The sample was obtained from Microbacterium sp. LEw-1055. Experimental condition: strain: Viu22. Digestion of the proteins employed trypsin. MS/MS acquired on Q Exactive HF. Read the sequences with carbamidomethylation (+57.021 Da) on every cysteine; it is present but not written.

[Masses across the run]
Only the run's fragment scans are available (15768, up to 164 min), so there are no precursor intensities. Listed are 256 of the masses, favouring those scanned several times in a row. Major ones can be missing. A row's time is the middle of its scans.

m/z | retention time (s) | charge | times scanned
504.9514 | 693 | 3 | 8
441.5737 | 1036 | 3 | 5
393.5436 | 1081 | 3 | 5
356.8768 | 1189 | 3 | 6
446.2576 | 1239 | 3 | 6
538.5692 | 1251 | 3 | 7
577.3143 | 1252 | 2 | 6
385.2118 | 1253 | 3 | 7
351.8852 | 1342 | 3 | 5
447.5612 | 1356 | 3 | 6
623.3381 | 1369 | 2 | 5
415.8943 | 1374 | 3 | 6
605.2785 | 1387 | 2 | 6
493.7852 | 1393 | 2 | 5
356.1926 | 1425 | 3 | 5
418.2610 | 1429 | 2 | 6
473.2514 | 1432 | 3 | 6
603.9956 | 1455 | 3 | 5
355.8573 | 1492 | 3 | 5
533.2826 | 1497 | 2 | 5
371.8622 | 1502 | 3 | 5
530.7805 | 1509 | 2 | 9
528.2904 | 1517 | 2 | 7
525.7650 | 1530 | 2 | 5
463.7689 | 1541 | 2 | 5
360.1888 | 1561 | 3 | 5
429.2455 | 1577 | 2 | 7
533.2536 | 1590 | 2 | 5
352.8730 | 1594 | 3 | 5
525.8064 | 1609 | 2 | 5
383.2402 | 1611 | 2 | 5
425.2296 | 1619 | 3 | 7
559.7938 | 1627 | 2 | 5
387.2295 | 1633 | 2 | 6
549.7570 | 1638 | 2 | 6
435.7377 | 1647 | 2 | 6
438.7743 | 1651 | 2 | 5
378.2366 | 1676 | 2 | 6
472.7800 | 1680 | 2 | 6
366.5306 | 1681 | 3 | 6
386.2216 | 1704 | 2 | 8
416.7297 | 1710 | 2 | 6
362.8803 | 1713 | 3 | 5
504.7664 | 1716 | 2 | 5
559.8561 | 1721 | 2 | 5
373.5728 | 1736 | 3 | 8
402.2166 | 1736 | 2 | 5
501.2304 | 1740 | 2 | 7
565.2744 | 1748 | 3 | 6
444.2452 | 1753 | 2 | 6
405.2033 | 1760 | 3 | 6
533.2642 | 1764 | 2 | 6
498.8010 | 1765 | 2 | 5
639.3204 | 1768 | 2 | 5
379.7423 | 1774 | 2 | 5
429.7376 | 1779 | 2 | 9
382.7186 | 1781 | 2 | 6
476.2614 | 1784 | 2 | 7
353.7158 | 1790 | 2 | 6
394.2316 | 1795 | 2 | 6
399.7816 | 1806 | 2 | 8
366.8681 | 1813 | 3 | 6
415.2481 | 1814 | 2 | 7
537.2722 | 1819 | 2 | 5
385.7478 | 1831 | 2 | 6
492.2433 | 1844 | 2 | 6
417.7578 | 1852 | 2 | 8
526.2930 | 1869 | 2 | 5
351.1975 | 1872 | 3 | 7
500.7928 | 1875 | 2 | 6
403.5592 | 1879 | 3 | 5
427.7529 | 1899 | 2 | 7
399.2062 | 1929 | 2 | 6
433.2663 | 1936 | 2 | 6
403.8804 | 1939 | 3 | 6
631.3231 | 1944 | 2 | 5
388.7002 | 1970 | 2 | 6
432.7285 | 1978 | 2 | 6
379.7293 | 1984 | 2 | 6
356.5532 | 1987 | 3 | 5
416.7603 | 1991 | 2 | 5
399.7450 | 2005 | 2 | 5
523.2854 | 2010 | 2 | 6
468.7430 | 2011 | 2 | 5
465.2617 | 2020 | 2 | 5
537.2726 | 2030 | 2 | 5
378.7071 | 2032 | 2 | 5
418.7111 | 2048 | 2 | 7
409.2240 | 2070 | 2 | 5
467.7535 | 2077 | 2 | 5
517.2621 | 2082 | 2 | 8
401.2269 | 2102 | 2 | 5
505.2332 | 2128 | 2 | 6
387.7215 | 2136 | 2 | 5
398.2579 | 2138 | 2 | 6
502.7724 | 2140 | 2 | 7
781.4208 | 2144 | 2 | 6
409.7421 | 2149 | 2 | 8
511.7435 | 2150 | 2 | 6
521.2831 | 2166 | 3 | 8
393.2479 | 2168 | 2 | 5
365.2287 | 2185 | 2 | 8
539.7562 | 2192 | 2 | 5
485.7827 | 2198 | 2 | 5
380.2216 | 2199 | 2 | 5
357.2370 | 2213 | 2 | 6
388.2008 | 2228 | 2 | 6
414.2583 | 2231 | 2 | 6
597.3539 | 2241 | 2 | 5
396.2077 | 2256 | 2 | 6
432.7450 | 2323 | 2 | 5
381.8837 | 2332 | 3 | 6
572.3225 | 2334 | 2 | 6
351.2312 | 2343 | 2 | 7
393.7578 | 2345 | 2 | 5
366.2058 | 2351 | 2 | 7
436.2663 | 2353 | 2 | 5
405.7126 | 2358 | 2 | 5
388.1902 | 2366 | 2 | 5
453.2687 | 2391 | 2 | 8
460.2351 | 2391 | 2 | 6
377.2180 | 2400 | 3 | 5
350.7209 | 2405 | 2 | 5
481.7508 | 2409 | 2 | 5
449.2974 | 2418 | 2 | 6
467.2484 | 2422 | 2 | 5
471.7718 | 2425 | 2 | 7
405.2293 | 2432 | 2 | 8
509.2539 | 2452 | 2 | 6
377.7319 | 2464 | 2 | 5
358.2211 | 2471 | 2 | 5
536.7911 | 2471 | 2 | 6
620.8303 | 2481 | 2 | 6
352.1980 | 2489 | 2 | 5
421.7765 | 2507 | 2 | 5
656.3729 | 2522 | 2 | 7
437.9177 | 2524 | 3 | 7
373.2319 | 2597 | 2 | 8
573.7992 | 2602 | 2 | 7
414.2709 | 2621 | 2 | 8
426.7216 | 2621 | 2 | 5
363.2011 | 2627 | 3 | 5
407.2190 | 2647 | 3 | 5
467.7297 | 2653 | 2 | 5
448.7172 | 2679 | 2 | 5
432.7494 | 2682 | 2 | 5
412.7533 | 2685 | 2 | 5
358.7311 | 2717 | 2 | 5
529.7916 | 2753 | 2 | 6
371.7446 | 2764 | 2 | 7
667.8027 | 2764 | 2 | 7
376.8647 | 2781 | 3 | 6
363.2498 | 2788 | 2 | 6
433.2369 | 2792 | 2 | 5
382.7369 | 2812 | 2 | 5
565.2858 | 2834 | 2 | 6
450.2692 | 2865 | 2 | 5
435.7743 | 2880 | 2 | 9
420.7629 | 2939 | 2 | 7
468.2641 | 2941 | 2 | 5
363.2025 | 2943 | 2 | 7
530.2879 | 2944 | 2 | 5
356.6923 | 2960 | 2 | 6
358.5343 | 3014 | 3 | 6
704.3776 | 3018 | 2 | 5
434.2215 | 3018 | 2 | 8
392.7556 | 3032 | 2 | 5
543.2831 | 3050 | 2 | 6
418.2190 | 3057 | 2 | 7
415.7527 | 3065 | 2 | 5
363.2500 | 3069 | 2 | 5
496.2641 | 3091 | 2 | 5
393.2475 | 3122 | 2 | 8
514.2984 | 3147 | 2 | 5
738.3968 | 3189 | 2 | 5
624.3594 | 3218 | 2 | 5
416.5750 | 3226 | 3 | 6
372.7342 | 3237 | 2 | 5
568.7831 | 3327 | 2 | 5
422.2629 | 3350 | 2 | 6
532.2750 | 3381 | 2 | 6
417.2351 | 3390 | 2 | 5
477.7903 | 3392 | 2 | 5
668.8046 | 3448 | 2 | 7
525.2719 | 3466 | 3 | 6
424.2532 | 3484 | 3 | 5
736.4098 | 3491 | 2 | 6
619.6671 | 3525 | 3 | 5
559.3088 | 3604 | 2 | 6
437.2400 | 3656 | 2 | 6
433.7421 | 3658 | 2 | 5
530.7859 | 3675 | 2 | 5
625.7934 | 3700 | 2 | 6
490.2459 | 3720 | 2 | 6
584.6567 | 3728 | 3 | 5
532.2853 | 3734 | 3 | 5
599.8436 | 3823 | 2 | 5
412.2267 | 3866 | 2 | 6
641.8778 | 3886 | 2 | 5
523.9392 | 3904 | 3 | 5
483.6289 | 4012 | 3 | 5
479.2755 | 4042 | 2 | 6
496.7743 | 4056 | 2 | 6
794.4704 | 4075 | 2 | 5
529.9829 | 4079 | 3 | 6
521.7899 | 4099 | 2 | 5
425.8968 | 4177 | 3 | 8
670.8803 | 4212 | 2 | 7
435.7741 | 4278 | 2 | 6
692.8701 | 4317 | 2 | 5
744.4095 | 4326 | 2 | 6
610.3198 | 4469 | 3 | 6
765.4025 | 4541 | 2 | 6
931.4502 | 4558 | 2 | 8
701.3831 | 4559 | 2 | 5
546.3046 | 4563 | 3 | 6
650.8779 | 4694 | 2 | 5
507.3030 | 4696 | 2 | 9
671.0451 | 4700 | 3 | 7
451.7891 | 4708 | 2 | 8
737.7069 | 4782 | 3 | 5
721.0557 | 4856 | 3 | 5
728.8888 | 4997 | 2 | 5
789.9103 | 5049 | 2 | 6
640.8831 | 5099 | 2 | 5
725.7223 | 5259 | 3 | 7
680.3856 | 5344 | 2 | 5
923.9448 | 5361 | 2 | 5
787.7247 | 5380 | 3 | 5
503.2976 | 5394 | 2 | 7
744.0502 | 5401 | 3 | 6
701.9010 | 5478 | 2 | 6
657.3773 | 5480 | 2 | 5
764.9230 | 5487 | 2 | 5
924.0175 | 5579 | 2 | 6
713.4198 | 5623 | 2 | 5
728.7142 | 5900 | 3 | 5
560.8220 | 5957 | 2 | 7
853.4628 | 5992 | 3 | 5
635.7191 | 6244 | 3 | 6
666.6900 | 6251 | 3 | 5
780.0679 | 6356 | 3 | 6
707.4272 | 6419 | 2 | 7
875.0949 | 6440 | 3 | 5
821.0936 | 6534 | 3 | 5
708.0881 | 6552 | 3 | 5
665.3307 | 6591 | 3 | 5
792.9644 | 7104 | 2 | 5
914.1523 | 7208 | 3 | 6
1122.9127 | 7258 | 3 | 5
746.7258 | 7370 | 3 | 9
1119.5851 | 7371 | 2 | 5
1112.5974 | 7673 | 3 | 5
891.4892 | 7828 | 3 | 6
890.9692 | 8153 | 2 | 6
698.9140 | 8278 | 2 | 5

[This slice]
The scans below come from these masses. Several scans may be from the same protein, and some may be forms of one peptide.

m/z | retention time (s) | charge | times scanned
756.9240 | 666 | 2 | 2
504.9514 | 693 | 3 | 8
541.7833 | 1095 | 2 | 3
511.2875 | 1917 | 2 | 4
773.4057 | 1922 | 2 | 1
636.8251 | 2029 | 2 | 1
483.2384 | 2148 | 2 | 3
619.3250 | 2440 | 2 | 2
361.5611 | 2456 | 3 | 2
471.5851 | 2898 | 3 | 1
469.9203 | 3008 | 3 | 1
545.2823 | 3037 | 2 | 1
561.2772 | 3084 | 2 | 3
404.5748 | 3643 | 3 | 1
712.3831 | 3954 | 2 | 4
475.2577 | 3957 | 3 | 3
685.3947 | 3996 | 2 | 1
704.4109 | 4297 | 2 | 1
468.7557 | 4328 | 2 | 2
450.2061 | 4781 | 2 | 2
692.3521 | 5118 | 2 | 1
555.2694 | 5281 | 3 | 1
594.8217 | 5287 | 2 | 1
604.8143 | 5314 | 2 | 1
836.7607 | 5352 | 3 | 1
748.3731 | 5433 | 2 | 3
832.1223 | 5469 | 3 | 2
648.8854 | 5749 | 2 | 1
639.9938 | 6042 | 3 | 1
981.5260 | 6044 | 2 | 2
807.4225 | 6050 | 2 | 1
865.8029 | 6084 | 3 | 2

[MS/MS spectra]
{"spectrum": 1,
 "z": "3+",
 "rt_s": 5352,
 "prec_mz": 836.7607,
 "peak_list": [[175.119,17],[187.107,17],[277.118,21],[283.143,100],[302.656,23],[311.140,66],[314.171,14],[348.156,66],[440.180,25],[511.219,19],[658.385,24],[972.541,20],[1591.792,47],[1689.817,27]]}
Top candidate: YFEAIVPPPAEYTEKDIEIQR [very likely]
Fragment annotation: y_1 at 175.119, FE internal at 277.118, a_2 at 283.143, b_2 at 311.140, EAI internal at 314.171, FEA internal at 348.156, b_3 at 440.180, b_4 at 511.219, y_5 at 658.385, y_13 at 1591.792

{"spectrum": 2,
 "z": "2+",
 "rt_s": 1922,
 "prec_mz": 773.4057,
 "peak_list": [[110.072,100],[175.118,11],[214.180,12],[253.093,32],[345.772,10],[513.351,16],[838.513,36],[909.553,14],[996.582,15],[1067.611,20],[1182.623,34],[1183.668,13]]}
Top candidate: PEHDASAPIDIKPR [very likely]
Fragment annotation: immonium H at 110.072, y_1 at 175.118, HD internal at 253.093, y_4 at 513.351, y_7 at 838.513, y_8 at 909.553, y_9 at 996.582, y_10 at 1067.611

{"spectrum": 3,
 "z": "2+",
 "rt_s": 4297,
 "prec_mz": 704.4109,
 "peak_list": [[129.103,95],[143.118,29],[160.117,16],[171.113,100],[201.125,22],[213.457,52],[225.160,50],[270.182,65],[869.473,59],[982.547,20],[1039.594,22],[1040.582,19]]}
Top candidate: VAVVGLGGLGHMAVK [very likely]
Source protein: alcohol dehydrogenase (NADP(+)) (MTE01_27820, A0A4Y3QQ24, Microbacterium testaceum)
Fragment annotation: y_1-H2O at 129.103, a_2 at 143.118, b_2 at 171.113, b_3 at 270.182, y_9 at 869.473, y_10 at 982.547

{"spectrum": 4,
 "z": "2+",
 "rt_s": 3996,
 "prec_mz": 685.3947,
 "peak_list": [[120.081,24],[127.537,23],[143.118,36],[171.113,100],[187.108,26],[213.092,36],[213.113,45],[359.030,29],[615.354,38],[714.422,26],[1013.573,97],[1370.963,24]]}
Top candidate: GIVSPTTVGIAAAGR [very likely]
Fragment annotation: a_2 at 143.118, b_2 at 171.113, VS internal at 187.108, y_7 at 615.354, y_8 at 714.422, y_11 at 1013.573

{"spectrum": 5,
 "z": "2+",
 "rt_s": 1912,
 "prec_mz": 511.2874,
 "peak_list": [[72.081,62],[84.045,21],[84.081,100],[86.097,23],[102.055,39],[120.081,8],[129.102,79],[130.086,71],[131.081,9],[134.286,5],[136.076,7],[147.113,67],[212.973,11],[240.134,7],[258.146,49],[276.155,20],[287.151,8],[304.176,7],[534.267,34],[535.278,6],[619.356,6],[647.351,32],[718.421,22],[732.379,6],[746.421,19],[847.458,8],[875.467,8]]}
Top candidate: FRTELVEK [near certain]
Fragment annotation: immonium V at 72.081, immonium E-H2O at 84.045, immonium K-NH3 at 84.081, immonium L/I at 86.097, immonium E at 102.055, immonium F at 120.081, y_1-H2O at 129.102, y_1-NH3 at 130.086, y_1 at 147.113, y_2-H2O at 258.146, y_2 at 276.155, b_2-NH3 at 287.151, b_2 at 304.176, b_4 at 534.267, a_5 at 619.356, b_5 at 647.351, a_6 at 718.421, b_6 at 746.421, b_7 at 875.467

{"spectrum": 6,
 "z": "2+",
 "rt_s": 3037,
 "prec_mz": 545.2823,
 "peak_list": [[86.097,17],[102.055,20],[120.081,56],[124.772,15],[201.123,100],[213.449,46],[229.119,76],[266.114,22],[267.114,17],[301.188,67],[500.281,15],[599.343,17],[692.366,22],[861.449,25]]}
Top candidate: VEFDVAQGPK [very likely]
Source protein: Cold-shock protein (NMQ05_00255, A0ACD4B6E2, Microbacterium maritypicum)
Fragment annotation: immonium E at 102.055, immonium F at 120.081, a_2 at 201.123, b_2 at 229.119, y_3 at 301.188, y_5 at 500.281, y_6 at 599.343, y_8 at 861.449

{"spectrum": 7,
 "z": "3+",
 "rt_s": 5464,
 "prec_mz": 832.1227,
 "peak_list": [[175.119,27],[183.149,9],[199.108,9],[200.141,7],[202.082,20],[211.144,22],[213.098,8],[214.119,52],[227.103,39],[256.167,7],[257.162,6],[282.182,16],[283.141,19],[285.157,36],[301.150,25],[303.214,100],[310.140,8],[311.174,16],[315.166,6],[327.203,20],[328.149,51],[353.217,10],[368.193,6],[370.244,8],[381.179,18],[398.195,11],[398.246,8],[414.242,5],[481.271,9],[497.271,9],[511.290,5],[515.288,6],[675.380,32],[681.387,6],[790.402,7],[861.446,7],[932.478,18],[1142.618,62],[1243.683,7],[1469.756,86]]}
Top candidate: VSNLTIAAAALPETPIAADSGLDKR [near certain]
Fragment annotation: y_1 at 175.119, LP-CO internal at 183.149, TP internal at 199.108, SN internal at 202.082, LP internal at 211.144, AAA internal at 214.119, PE internal at 227.103, IAA internal at 256.167, y_4-H2O++ at 257.162, ALP internal at 282.182, b_3-H2O at 283.141, AAAA internal at 285.157, b_3 at 301.150, y_2 at 303.214, PET-H2O internal at 310.140, SNL internal at 315.166, IAAA internal at 327.203, PET internal at 328.149, AALP internal at 353.217, b_4 at 414.242, b_5-H2O at 497.271, b_5 at 515.288, y_6 at 675.380, b_7-H2O at 681.387, y_7 at 790.402, y_8 at 861.446, y_9 at 932.478, y_11 at 1142.618, y_12 at 1243.683, y_14 at 1469.756

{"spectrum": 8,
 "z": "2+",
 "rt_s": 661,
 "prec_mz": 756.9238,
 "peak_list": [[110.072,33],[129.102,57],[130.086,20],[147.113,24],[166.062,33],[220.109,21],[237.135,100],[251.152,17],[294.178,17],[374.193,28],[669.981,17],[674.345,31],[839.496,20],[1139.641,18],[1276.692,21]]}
Top candidate: VHHLRPVPGSNTAK [very likely]
Source protein: a variant or close relative of Large ribosomal subunit protein uL15 (rplO, A0A4Y3QFX1, Microbacterium testaceum)
Fragment annotation: immonium H at 110.072, y_1-H2O at 129.102, y_1-NH3 at 130.086, y_1 at 147.113, b_2 at 237.135, HL internal at 251.152, PVP internal at 294.178, b_3 at 374.193, y_7 at 674.345, b_7 at 839.496, y_11 at 1139.641, y_12 at 1276.692

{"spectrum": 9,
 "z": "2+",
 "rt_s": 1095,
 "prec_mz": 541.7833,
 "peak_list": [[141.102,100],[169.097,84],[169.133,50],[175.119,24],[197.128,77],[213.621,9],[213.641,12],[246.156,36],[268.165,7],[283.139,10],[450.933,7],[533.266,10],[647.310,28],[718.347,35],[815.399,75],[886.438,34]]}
Top candidate: VPAPANSAEAR [near certain]
Fragment annotation: PA-CO internal at 141.102, PA internal at 169.097, a_2 at 169.133, y_1 at 175.119, b_2 at 197.128, y_2 at 246.156, b_3 at 268.165, PAN internal at 283.139, y_5 at 533.266, y_6 at 647.310, y_7 at 718.347, y_8 at 815.399, y_9 at 886.438

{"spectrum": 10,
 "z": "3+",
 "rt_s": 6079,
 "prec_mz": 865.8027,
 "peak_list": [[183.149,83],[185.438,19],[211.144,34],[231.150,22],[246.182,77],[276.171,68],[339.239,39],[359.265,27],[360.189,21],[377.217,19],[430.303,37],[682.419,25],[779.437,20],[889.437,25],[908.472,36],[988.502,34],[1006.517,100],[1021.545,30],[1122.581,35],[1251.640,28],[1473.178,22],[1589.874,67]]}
Top candidate: KFTGVEGSTVPIKETIESFDAIVK [very likely]
Source protein: ATP synthase subunit beta (atpD, A0A4Y3QHD2, Microbacterium testaceum)
Fragment annotation: PI-CO internal at 183.149, PI internal at 211.144, y_2 at 246.182, b_2 at 276.171, PIK internal at 339.239, y_3 at 359.265, b_7++ at 360.189, b_3 at 377.217, y_4 at 430.303, y_7 at 779.437, b_9-H2O at 889.437, y_8 at 908.472, b_10-H2O at 988.502, b_10 at 1006.517, y_9 at 1021.545, y_11 at 1251.640, y_14 at 1589.874

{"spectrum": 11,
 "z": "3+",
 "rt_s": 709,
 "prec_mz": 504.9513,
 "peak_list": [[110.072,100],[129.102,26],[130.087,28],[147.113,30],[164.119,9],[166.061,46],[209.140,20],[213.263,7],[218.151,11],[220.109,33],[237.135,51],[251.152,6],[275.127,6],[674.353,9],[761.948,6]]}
Same neutral mass as scan 8, in a different charge state. Shared peaks include that scan's b_2, y_1 and y_7.
Top candidate: VHHLRPVPGSNTAK [very likely]
Source protein: a variant or close relative of Large ribosomal subunit protein uL15 (rplO, A0A4Y3QFX1, Microbacterium testaceum)
Fragment annotation: immonium H at 110.072, y_1-H2O at 129.102, y_1-NH3 at 130.087, y_1 at 147.113, a_2 at 209.140, y_2 at 218.151, b_2 at 237.135, HL internal at 251.152, HH internal at 275.127, y_7 at 674.353

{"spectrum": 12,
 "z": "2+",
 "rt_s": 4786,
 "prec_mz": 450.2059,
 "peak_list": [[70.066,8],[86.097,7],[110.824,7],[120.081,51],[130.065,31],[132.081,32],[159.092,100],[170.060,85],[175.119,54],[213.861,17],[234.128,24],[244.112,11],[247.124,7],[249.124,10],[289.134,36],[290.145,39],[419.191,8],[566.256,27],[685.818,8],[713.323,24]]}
Top candidate: unknown

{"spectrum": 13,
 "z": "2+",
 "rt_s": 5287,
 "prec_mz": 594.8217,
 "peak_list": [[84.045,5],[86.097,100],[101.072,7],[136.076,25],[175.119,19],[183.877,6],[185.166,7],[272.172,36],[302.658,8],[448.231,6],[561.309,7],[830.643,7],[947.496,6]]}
Top candidate: GALSDAILWSR [very likely]
Fragment annotation: immonium L/I at 86.097, a_2 at 101.072, y_1 at 175.119, y_3 at 448.231, y_4 at 561.309, y_8 at 947.496

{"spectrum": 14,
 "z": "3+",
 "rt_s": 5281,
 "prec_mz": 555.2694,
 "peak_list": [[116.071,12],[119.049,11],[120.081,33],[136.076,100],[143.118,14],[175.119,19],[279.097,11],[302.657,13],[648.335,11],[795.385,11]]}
Top candidate: YDVGLSSFFDTKER [very likely]
Fragment annotation: immonium F at 120.081, immonium Y at 136.076, y_1 at 175.119, b_2 at 279.097, y_5 at 648.335, y_6 at 795.385

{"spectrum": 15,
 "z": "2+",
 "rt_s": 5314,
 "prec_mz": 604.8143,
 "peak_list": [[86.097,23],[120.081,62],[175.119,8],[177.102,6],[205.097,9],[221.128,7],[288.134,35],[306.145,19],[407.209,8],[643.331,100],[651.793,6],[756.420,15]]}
Top candidate: FGTFIPQGWR [near certain]
Fragment annotation: immonium L/I at 86.097, immonium F at 120.081, y_1 at 175.119, a_2 at 177.102, b_2 at 205.097, b_3-H2O at 288.134, b_3 at 306.145, y_5 at 643.331, y_6 at 756.420

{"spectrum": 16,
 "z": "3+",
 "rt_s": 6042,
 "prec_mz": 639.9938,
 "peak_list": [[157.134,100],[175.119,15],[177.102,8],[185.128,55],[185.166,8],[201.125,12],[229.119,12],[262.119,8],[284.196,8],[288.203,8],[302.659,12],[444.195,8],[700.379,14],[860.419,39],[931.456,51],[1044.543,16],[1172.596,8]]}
Top candidate: ALVEEGFGALACGAFHIR [near certain]
Fragment annotation: a_2 at 157.134, y_1 at 175.119, b_2 at 185.128, VE-CO internal at 201.125, VE internal at 229.119, GFG internal at 262.119, b_3 at 284.196, y_2 at 288.203, y_6 at 700.379, y_7 at 860.419, y_8 at 931.456, y_9 at 1044.543, y_11 at 1172.596

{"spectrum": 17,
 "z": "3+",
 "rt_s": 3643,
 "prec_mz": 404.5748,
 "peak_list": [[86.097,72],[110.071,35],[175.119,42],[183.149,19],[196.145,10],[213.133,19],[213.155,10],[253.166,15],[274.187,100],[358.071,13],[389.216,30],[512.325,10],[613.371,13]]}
Top candidate: LRIETPIDVR [near certain]
Fragment annotation: immonium L/I at 86.097, y_1 at 175.119, b_2-NH3 at 253.166, y_2 at 274.187, y_3 at 389.216, b_4 at 512.325, b_5 at 613.371

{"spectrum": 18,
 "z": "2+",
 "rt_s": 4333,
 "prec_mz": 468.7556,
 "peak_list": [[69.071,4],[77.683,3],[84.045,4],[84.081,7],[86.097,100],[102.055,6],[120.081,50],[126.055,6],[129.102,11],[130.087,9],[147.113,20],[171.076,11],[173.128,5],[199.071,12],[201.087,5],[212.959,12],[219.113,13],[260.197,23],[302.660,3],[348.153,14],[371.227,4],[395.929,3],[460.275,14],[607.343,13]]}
Top candidate: ESIFAEIK [near certain]
Fragment annotation: immonium E-H2O at 84.045, immonium K-NH3 at 84.081, immonium L/I at 86.097, a_1 at 102.055, immonium F at 120.081, y_1-H2O at 129.102, y_1-NH3 at 130.087, y_1 at 147.113, b_2-H2O at 199.071, AE internal at 201.087, FA internal at 219.113, y_2 at 260.197, FAE internal at 348.153, y_3-H2O at 371.227, y_4 at 460.275, y_5 at 607.343

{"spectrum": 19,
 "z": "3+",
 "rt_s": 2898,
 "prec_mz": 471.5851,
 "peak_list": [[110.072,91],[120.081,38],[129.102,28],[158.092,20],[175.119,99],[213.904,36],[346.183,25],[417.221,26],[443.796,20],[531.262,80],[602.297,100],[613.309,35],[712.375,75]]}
Top candidate: GAHSFLVVANAGNR [near certain]
Fragment annotation: immonium H at 110.072, immonium F at 120.081, y_1-NH3 at 158.092, y_1 at 175.119, y_3 at 346.183, y_4 at 417.221, y_5 at 531.262, y_6 at 602.297, b_6 at 613.309, b_7 at 712.375

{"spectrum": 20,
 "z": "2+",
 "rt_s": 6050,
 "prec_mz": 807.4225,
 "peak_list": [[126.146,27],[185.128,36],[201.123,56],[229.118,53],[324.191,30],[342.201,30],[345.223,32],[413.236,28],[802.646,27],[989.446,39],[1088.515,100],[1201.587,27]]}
Top candidate: EVLALVDIDEGDLGR [very likely]
Fragment annotation: LA internal at 185.128, a_2 at 201.123, b_2 at 229.118, b_3-H2O at 324.191, b_3 at 342.201, y_3 at 345.223, b_4 at 413.236, y_9 at 989.446, y_10 at 1088.515, y_11 at 1201.587

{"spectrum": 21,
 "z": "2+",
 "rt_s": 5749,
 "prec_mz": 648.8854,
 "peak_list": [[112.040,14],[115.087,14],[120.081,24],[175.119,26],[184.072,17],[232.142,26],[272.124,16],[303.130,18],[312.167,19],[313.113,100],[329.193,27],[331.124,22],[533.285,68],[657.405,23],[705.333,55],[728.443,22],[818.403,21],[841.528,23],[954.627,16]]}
Top candidate: EAAALLAGLQLAR [near certain]
Source protein: WYL domain-containing protein (DC432_09240, A0A2T7WIF1, Microbacterium testaceum)
Fragment annotation: y_1 at 175.119, b_3 at 272.124, y_6 at 657.405, y_7 at 728.443, y_8 at 841.528

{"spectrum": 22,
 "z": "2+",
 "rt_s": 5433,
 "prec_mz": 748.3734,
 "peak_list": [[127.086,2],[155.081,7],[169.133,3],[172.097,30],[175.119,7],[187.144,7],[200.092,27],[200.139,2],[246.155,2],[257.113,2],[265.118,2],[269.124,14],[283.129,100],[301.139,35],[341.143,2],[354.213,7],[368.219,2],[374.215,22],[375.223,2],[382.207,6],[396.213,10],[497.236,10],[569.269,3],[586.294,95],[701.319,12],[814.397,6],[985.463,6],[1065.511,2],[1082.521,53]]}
Top candidate: no peptide assigned

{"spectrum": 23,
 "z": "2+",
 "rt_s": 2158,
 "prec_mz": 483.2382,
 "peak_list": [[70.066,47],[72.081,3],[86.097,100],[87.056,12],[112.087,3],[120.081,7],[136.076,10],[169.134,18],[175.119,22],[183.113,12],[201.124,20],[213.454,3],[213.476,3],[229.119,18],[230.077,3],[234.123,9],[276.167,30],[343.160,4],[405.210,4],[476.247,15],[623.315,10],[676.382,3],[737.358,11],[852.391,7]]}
Top candidate: LDNFAETR [near certain]
Source protein: a variant or close relative of Peptidase M13 (RSA3_06135, A0A147F9H0, Microbacterium testaceum)
Fragment annotation: immonium L/I at 86.097, immonium N at 87.056, immonium R-NH3 at 112.087, immonium F at 120.081, y_1 at 175.119, a_2 at 201.124, b_2 at 229.119, DN internal at 230.077, y_2 at 276.167, b_3 at 343.160, y_3 at 405.210, y_4 at 476.247, y_5 at 623.315, y_6 at 737.358, y_7 at 852.391

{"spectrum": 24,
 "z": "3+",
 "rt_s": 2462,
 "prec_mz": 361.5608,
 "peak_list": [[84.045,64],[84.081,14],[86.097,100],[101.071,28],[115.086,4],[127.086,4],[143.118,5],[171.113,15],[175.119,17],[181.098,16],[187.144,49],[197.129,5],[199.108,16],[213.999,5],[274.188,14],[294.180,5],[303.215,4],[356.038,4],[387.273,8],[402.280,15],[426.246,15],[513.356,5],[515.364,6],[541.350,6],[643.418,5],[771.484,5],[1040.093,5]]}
Top candidate: PTIQQLVRK [near certain]
Source protein: Small ribosomal subunit protein uS12 (rpsL, A0A147F007, Microbacterium testaceum)
Fragment annotation: immonium Q-NH3 at 84.045, immonium K-NH3 at 84.081, immonium L/I at 86.097, immonium Q at 101.071, a_2 at 171.113, b_2-H2O at 181.098, b_2 at 199.108, b_3-H2O at 294.180, y_2 at 303.215, y_3 at 402.280, y_4 at 515.364, y_5 at 643.418, y_6 at 771.484

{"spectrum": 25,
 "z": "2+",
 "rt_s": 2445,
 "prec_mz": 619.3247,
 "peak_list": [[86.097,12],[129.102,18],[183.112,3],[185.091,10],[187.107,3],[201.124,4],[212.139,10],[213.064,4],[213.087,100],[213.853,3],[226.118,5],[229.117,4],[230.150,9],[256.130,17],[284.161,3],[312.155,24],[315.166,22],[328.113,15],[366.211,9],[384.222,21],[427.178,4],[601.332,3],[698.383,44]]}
Top candidate: IDPDVPGTKPQA [very likely]
Fragment annotation: immonium L/I at 86.097, a_2 at 201.124, b_2 at 229.117, PGT internal at 256.130, PDV internal at 312.155, y_3 at 315.166, DPD internal at 328.113, PGTK internal at 384.222, y_6 at 601.332, y_7 at 698.383

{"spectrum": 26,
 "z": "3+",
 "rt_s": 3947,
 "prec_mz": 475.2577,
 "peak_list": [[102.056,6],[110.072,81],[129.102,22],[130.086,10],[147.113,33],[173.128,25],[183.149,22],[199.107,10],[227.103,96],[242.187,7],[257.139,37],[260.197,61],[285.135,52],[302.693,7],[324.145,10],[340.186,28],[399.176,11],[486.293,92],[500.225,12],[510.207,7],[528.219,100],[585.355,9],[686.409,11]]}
Top candidate: HFGGEPLTVPEIK [near certain]
Fragment annotation: immonium E at 102.056, immonium H at 110.072, y_1-H2O at 129.102, y_1-NH3 at 130.086, y_1 at 147.113, EP-CO internal at 199.107, EP internal at 227.103, y_2-H2O at 242.187, a_2 at 257.139, y_2 at 260.197, b_2 at 285.135, b_3-H2O at 324.145, EPL internal at 340.186, b_4 at 399.176, y_4 at 486.293, a_5 at 500.225, b_5-H2O at 510.207, b_5 at 528.219, y_5 at 585.355, y_6 at 686.409

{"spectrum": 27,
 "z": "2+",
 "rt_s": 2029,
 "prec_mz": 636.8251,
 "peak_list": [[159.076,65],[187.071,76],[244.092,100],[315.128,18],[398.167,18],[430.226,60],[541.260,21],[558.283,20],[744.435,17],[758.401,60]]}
Top candidate: DAGATVTVQGPEK [near certain]
Fragment annotation: a_2 at 159.076, b_2 at 187.071, b_3 at 244.092, b_4 at 315.128, b_5-H2O at 398.167, y_4 at 430.226, y_5-NH3 at 541.260, y_5 at 558.283, y_7 at 758.401

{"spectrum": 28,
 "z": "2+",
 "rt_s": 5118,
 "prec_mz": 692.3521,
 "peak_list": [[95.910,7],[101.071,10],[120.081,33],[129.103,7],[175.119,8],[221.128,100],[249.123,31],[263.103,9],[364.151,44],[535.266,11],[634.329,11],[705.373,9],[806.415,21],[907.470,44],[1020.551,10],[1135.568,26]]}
Top candidate: TFDLTTAVMQTR [near certain]
Fragment annotation: immonium Q at 101.071, immonium F at 120.081, y_1 at 175.119, a_2 at 221.128, b_2 at 249.123, FD internal at 263.103, b_3 at 364.151, y_4 at 535.266, y_5 at 634.329, y_6 at 705.373, y_7 at 806.415, y_8 at 907.470, y_9 at 1020.551, y_10 at 1135.568

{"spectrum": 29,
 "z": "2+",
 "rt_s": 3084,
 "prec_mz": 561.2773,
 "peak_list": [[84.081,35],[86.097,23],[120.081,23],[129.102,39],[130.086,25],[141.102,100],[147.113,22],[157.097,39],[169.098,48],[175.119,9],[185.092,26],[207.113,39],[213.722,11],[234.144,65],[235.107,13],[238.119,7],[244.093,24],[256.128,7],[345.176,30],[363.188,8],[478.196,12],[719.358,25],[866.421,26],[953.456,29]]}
Top candidate: APSFDQLESK [near certain]
Source protein: ATP synthase subunit beta (atpD, A0A4Y3QHD2, Microbacterium testaceum)
Fragment annotation: immonium K-NH3 at 84.081, immonium L/I at 86.097, immonium F at 120.081, y_1-H2O at 129.102, y_1-NH3 at 130.086, a_2 at 141.102, y_1 at 147.113, PS-CO internal at 157.097, b_2 at 169.098, PS internal at 185.092, SF-CO internal at 207.113, y_2 at 234.144, SF internal at 235.107, b_3-H2O at 238.119, DQ internal at 244.093, b_3 at 256.128, y_3-H2O at 345.176, y_3 at 363.188, SFDQ internal at 478.196, y_6 at 719.358, y_7 at 866.421, y_8 at 953.456

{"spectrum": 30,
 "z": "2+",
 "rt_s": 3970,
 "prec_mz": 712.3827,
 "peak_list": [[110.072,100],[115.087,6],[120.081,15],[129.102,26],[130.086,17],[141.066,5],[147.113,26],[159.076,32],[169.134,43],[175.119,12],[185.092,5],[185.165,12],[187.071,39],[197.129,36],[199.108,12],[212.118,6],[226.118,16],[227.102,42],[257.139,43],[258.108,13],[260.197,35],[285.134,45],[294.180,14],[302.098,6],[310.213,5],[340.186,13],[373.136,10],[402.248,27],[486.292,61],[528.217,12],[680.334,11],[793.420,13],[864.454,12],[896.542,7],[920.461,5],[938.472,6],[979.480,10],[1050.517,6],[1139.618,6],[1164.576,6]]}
Same neutral mass as scan 26, in a different charge state and at about the same time. The peaks in common include that scan's b_2, b_5, y_1, y_2 and y_4.
Top candidate: HFGGEPLTVPEIK [very likely]
Fragment annotation: immonium H at 110.072, immonium F at 120.081, y_1-H2O at 129.102, y_1-NH3 at 130.086, y_1 at 147.113, GE-CO internal at 159.076, VP-CO internal at 169.134, GE internal at 187.071, VP internal at 197.129, EP-CO internal at 199.108, EP internal at 227.102, a_2 at 257.139, y_2 at 260.197, b_2 at 285.134, EPL internal at 340.186, y_4 at 486.292, b_5 at 528.217, y_8 at 896.542, b_9-H2O at 920.461, b_9 at 938.472, y_11 at 1139.618, b_11 at 1164.576

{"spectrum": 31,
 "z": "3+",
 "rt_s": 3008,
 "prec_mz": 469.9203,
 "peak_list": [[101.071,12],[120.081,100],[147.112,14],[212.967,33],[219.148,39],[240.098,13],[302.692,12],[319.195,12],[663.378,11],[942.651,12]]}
Top candidate: FVEQLQTATATAK [very likely]
Fragment annotation: immonium Q at 101.071, immonium F at 120.081, y_1 at 147.112, a_2 at 219.148, y_3 at 319.195, y_7 at 663.378

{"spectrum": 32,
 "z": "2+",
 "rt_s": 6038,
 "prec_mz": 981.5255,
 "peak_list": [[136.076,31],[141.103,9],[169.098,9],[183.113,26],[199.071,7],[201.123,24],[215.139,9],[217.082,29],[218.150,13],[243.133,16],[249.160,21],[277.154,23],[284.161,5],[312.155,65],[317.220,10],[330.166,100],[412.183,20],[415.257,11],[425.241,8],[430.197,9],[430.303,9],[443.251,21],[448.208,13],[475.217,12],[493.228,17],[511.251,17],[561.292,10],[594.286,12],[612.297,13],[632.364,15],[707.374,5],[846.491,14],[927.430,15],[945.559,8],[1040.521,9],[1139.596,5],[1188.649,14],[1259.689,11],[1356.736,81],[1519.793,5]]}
Top candidate: LSELYPAGGEVTISDLVAK [near certain]
Fragment annotation: immonium Y at 136.076, PA-CO internal at 141.103, PA internal at 169.098, b_2-H2O at 183.113, SE-H2O internal at 199.071, b_2 at 201.123, TI internal at 215.139, SE internal at 217.082, y_2 at 218.150, EL internal at 243.133, LY-CO internal at 249.160, LY internal at 277.154, b_3-H2O at 312.155, y_3 at 317.220, b_3 at 330.166, PAGGE internal at 412.183, a_4 at 415.257, b_4-H2O at 425.241, y_4 at 430.303, b_4 at 443.251, SELY internal at 493.228, PAGGEV internal at 511.251, y_6 at 632.364, y_8 at 846.491, y_9 at 945.559, y_12 at 1188.649, y_13 at 1259.689, y_14 at 1356.736, y_15 at 1519.793

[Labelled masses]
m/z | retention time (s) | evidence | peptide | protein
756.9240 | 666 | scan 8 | VHHLRPVPGSNTAK | a variant or close relative of rplO
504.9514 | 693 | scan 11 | VHHLRPVPGSNTAK | a variant or close relative of rplO
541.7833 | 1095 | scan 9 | VPAPANSAEAR | -
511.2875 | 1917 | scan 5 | FRTELVEK | -
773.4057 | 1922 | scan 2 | PEHDASAPIDIKPR | -
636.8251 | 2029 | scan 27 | DAGATVTVQGPEK | -
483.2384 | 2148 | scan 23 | LDNFAETR | a variant or close relative of Peptidase M13 (A0A147F9H0)
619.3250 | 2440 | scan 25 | IDPDVPGTKPQA | -
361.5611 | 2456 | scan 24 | PTIQQLVRK | rpsL
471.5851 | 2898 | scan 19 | GAHSFLVVANAGNR | -
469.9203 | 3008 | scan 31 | FVEQLQTATATAK | -
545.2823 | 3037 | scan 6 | VEFDVAQGPK | Cold-shock protein (A0ACD4B6E2)
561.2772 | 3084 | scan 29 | APSFDQLESK | atpD
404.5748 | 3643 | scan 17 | LRIETPIDVR | -
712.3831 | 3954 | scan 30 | HFGGEPLTVPEIK | -
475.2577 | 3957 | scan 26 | HFGGEPLTVPEIK | -
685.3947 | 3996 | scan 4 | GIVSPTTVGIAAAGR | -
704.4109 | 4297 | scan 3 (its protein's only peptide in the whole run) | VAVVGLGGLGHMAVK | alcohol dehydrogenase (NADP(+)) (A0A4Y3QQ24) (rests on one peptide)
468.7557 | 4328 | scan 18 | ESIFAEIK | -
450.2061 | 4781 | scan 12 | not assigned | -
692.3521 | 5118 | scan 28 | TFDLTTAVMQTR | -
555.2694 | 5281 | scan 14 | YDVGLSSFFDTKER | -
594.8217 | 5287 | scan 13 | GALSDAILWSR | -
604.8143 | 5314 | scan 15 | FGTFIPQGWR | -
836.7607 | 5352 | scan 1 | YFEAIVPPPAEYTEKDIEIQR | -
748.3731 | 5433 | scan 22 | not assigned | -
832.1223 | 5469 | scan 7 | VSNLTIAAAALPETPIAADSGLDKR | -
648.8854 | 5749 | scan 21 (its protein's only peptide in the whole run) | EAAALLAGLQLAR | WYL domain-containing protein (A0A2T7WIF1) (rests on one peptide)
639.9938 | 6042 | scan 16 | ALVEEGFGALACGAFHIR | -
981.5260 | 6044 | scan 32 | LSELYPAGGEVTISDLVAK | -
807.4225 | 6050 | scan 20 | EVLALVDIDEGDLGR | -
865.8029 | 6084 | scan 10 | KFTGVEGSTVPIKETIESFDAIVK | atpD

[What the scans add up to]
- Scans 10 and 29: 2 peptides of ATP synthase subunit beta (atpD, A0A4Y3QHD2, Microbacterium testaceum). These scans cover residues 130-139 and 427-450 of its 482 residues.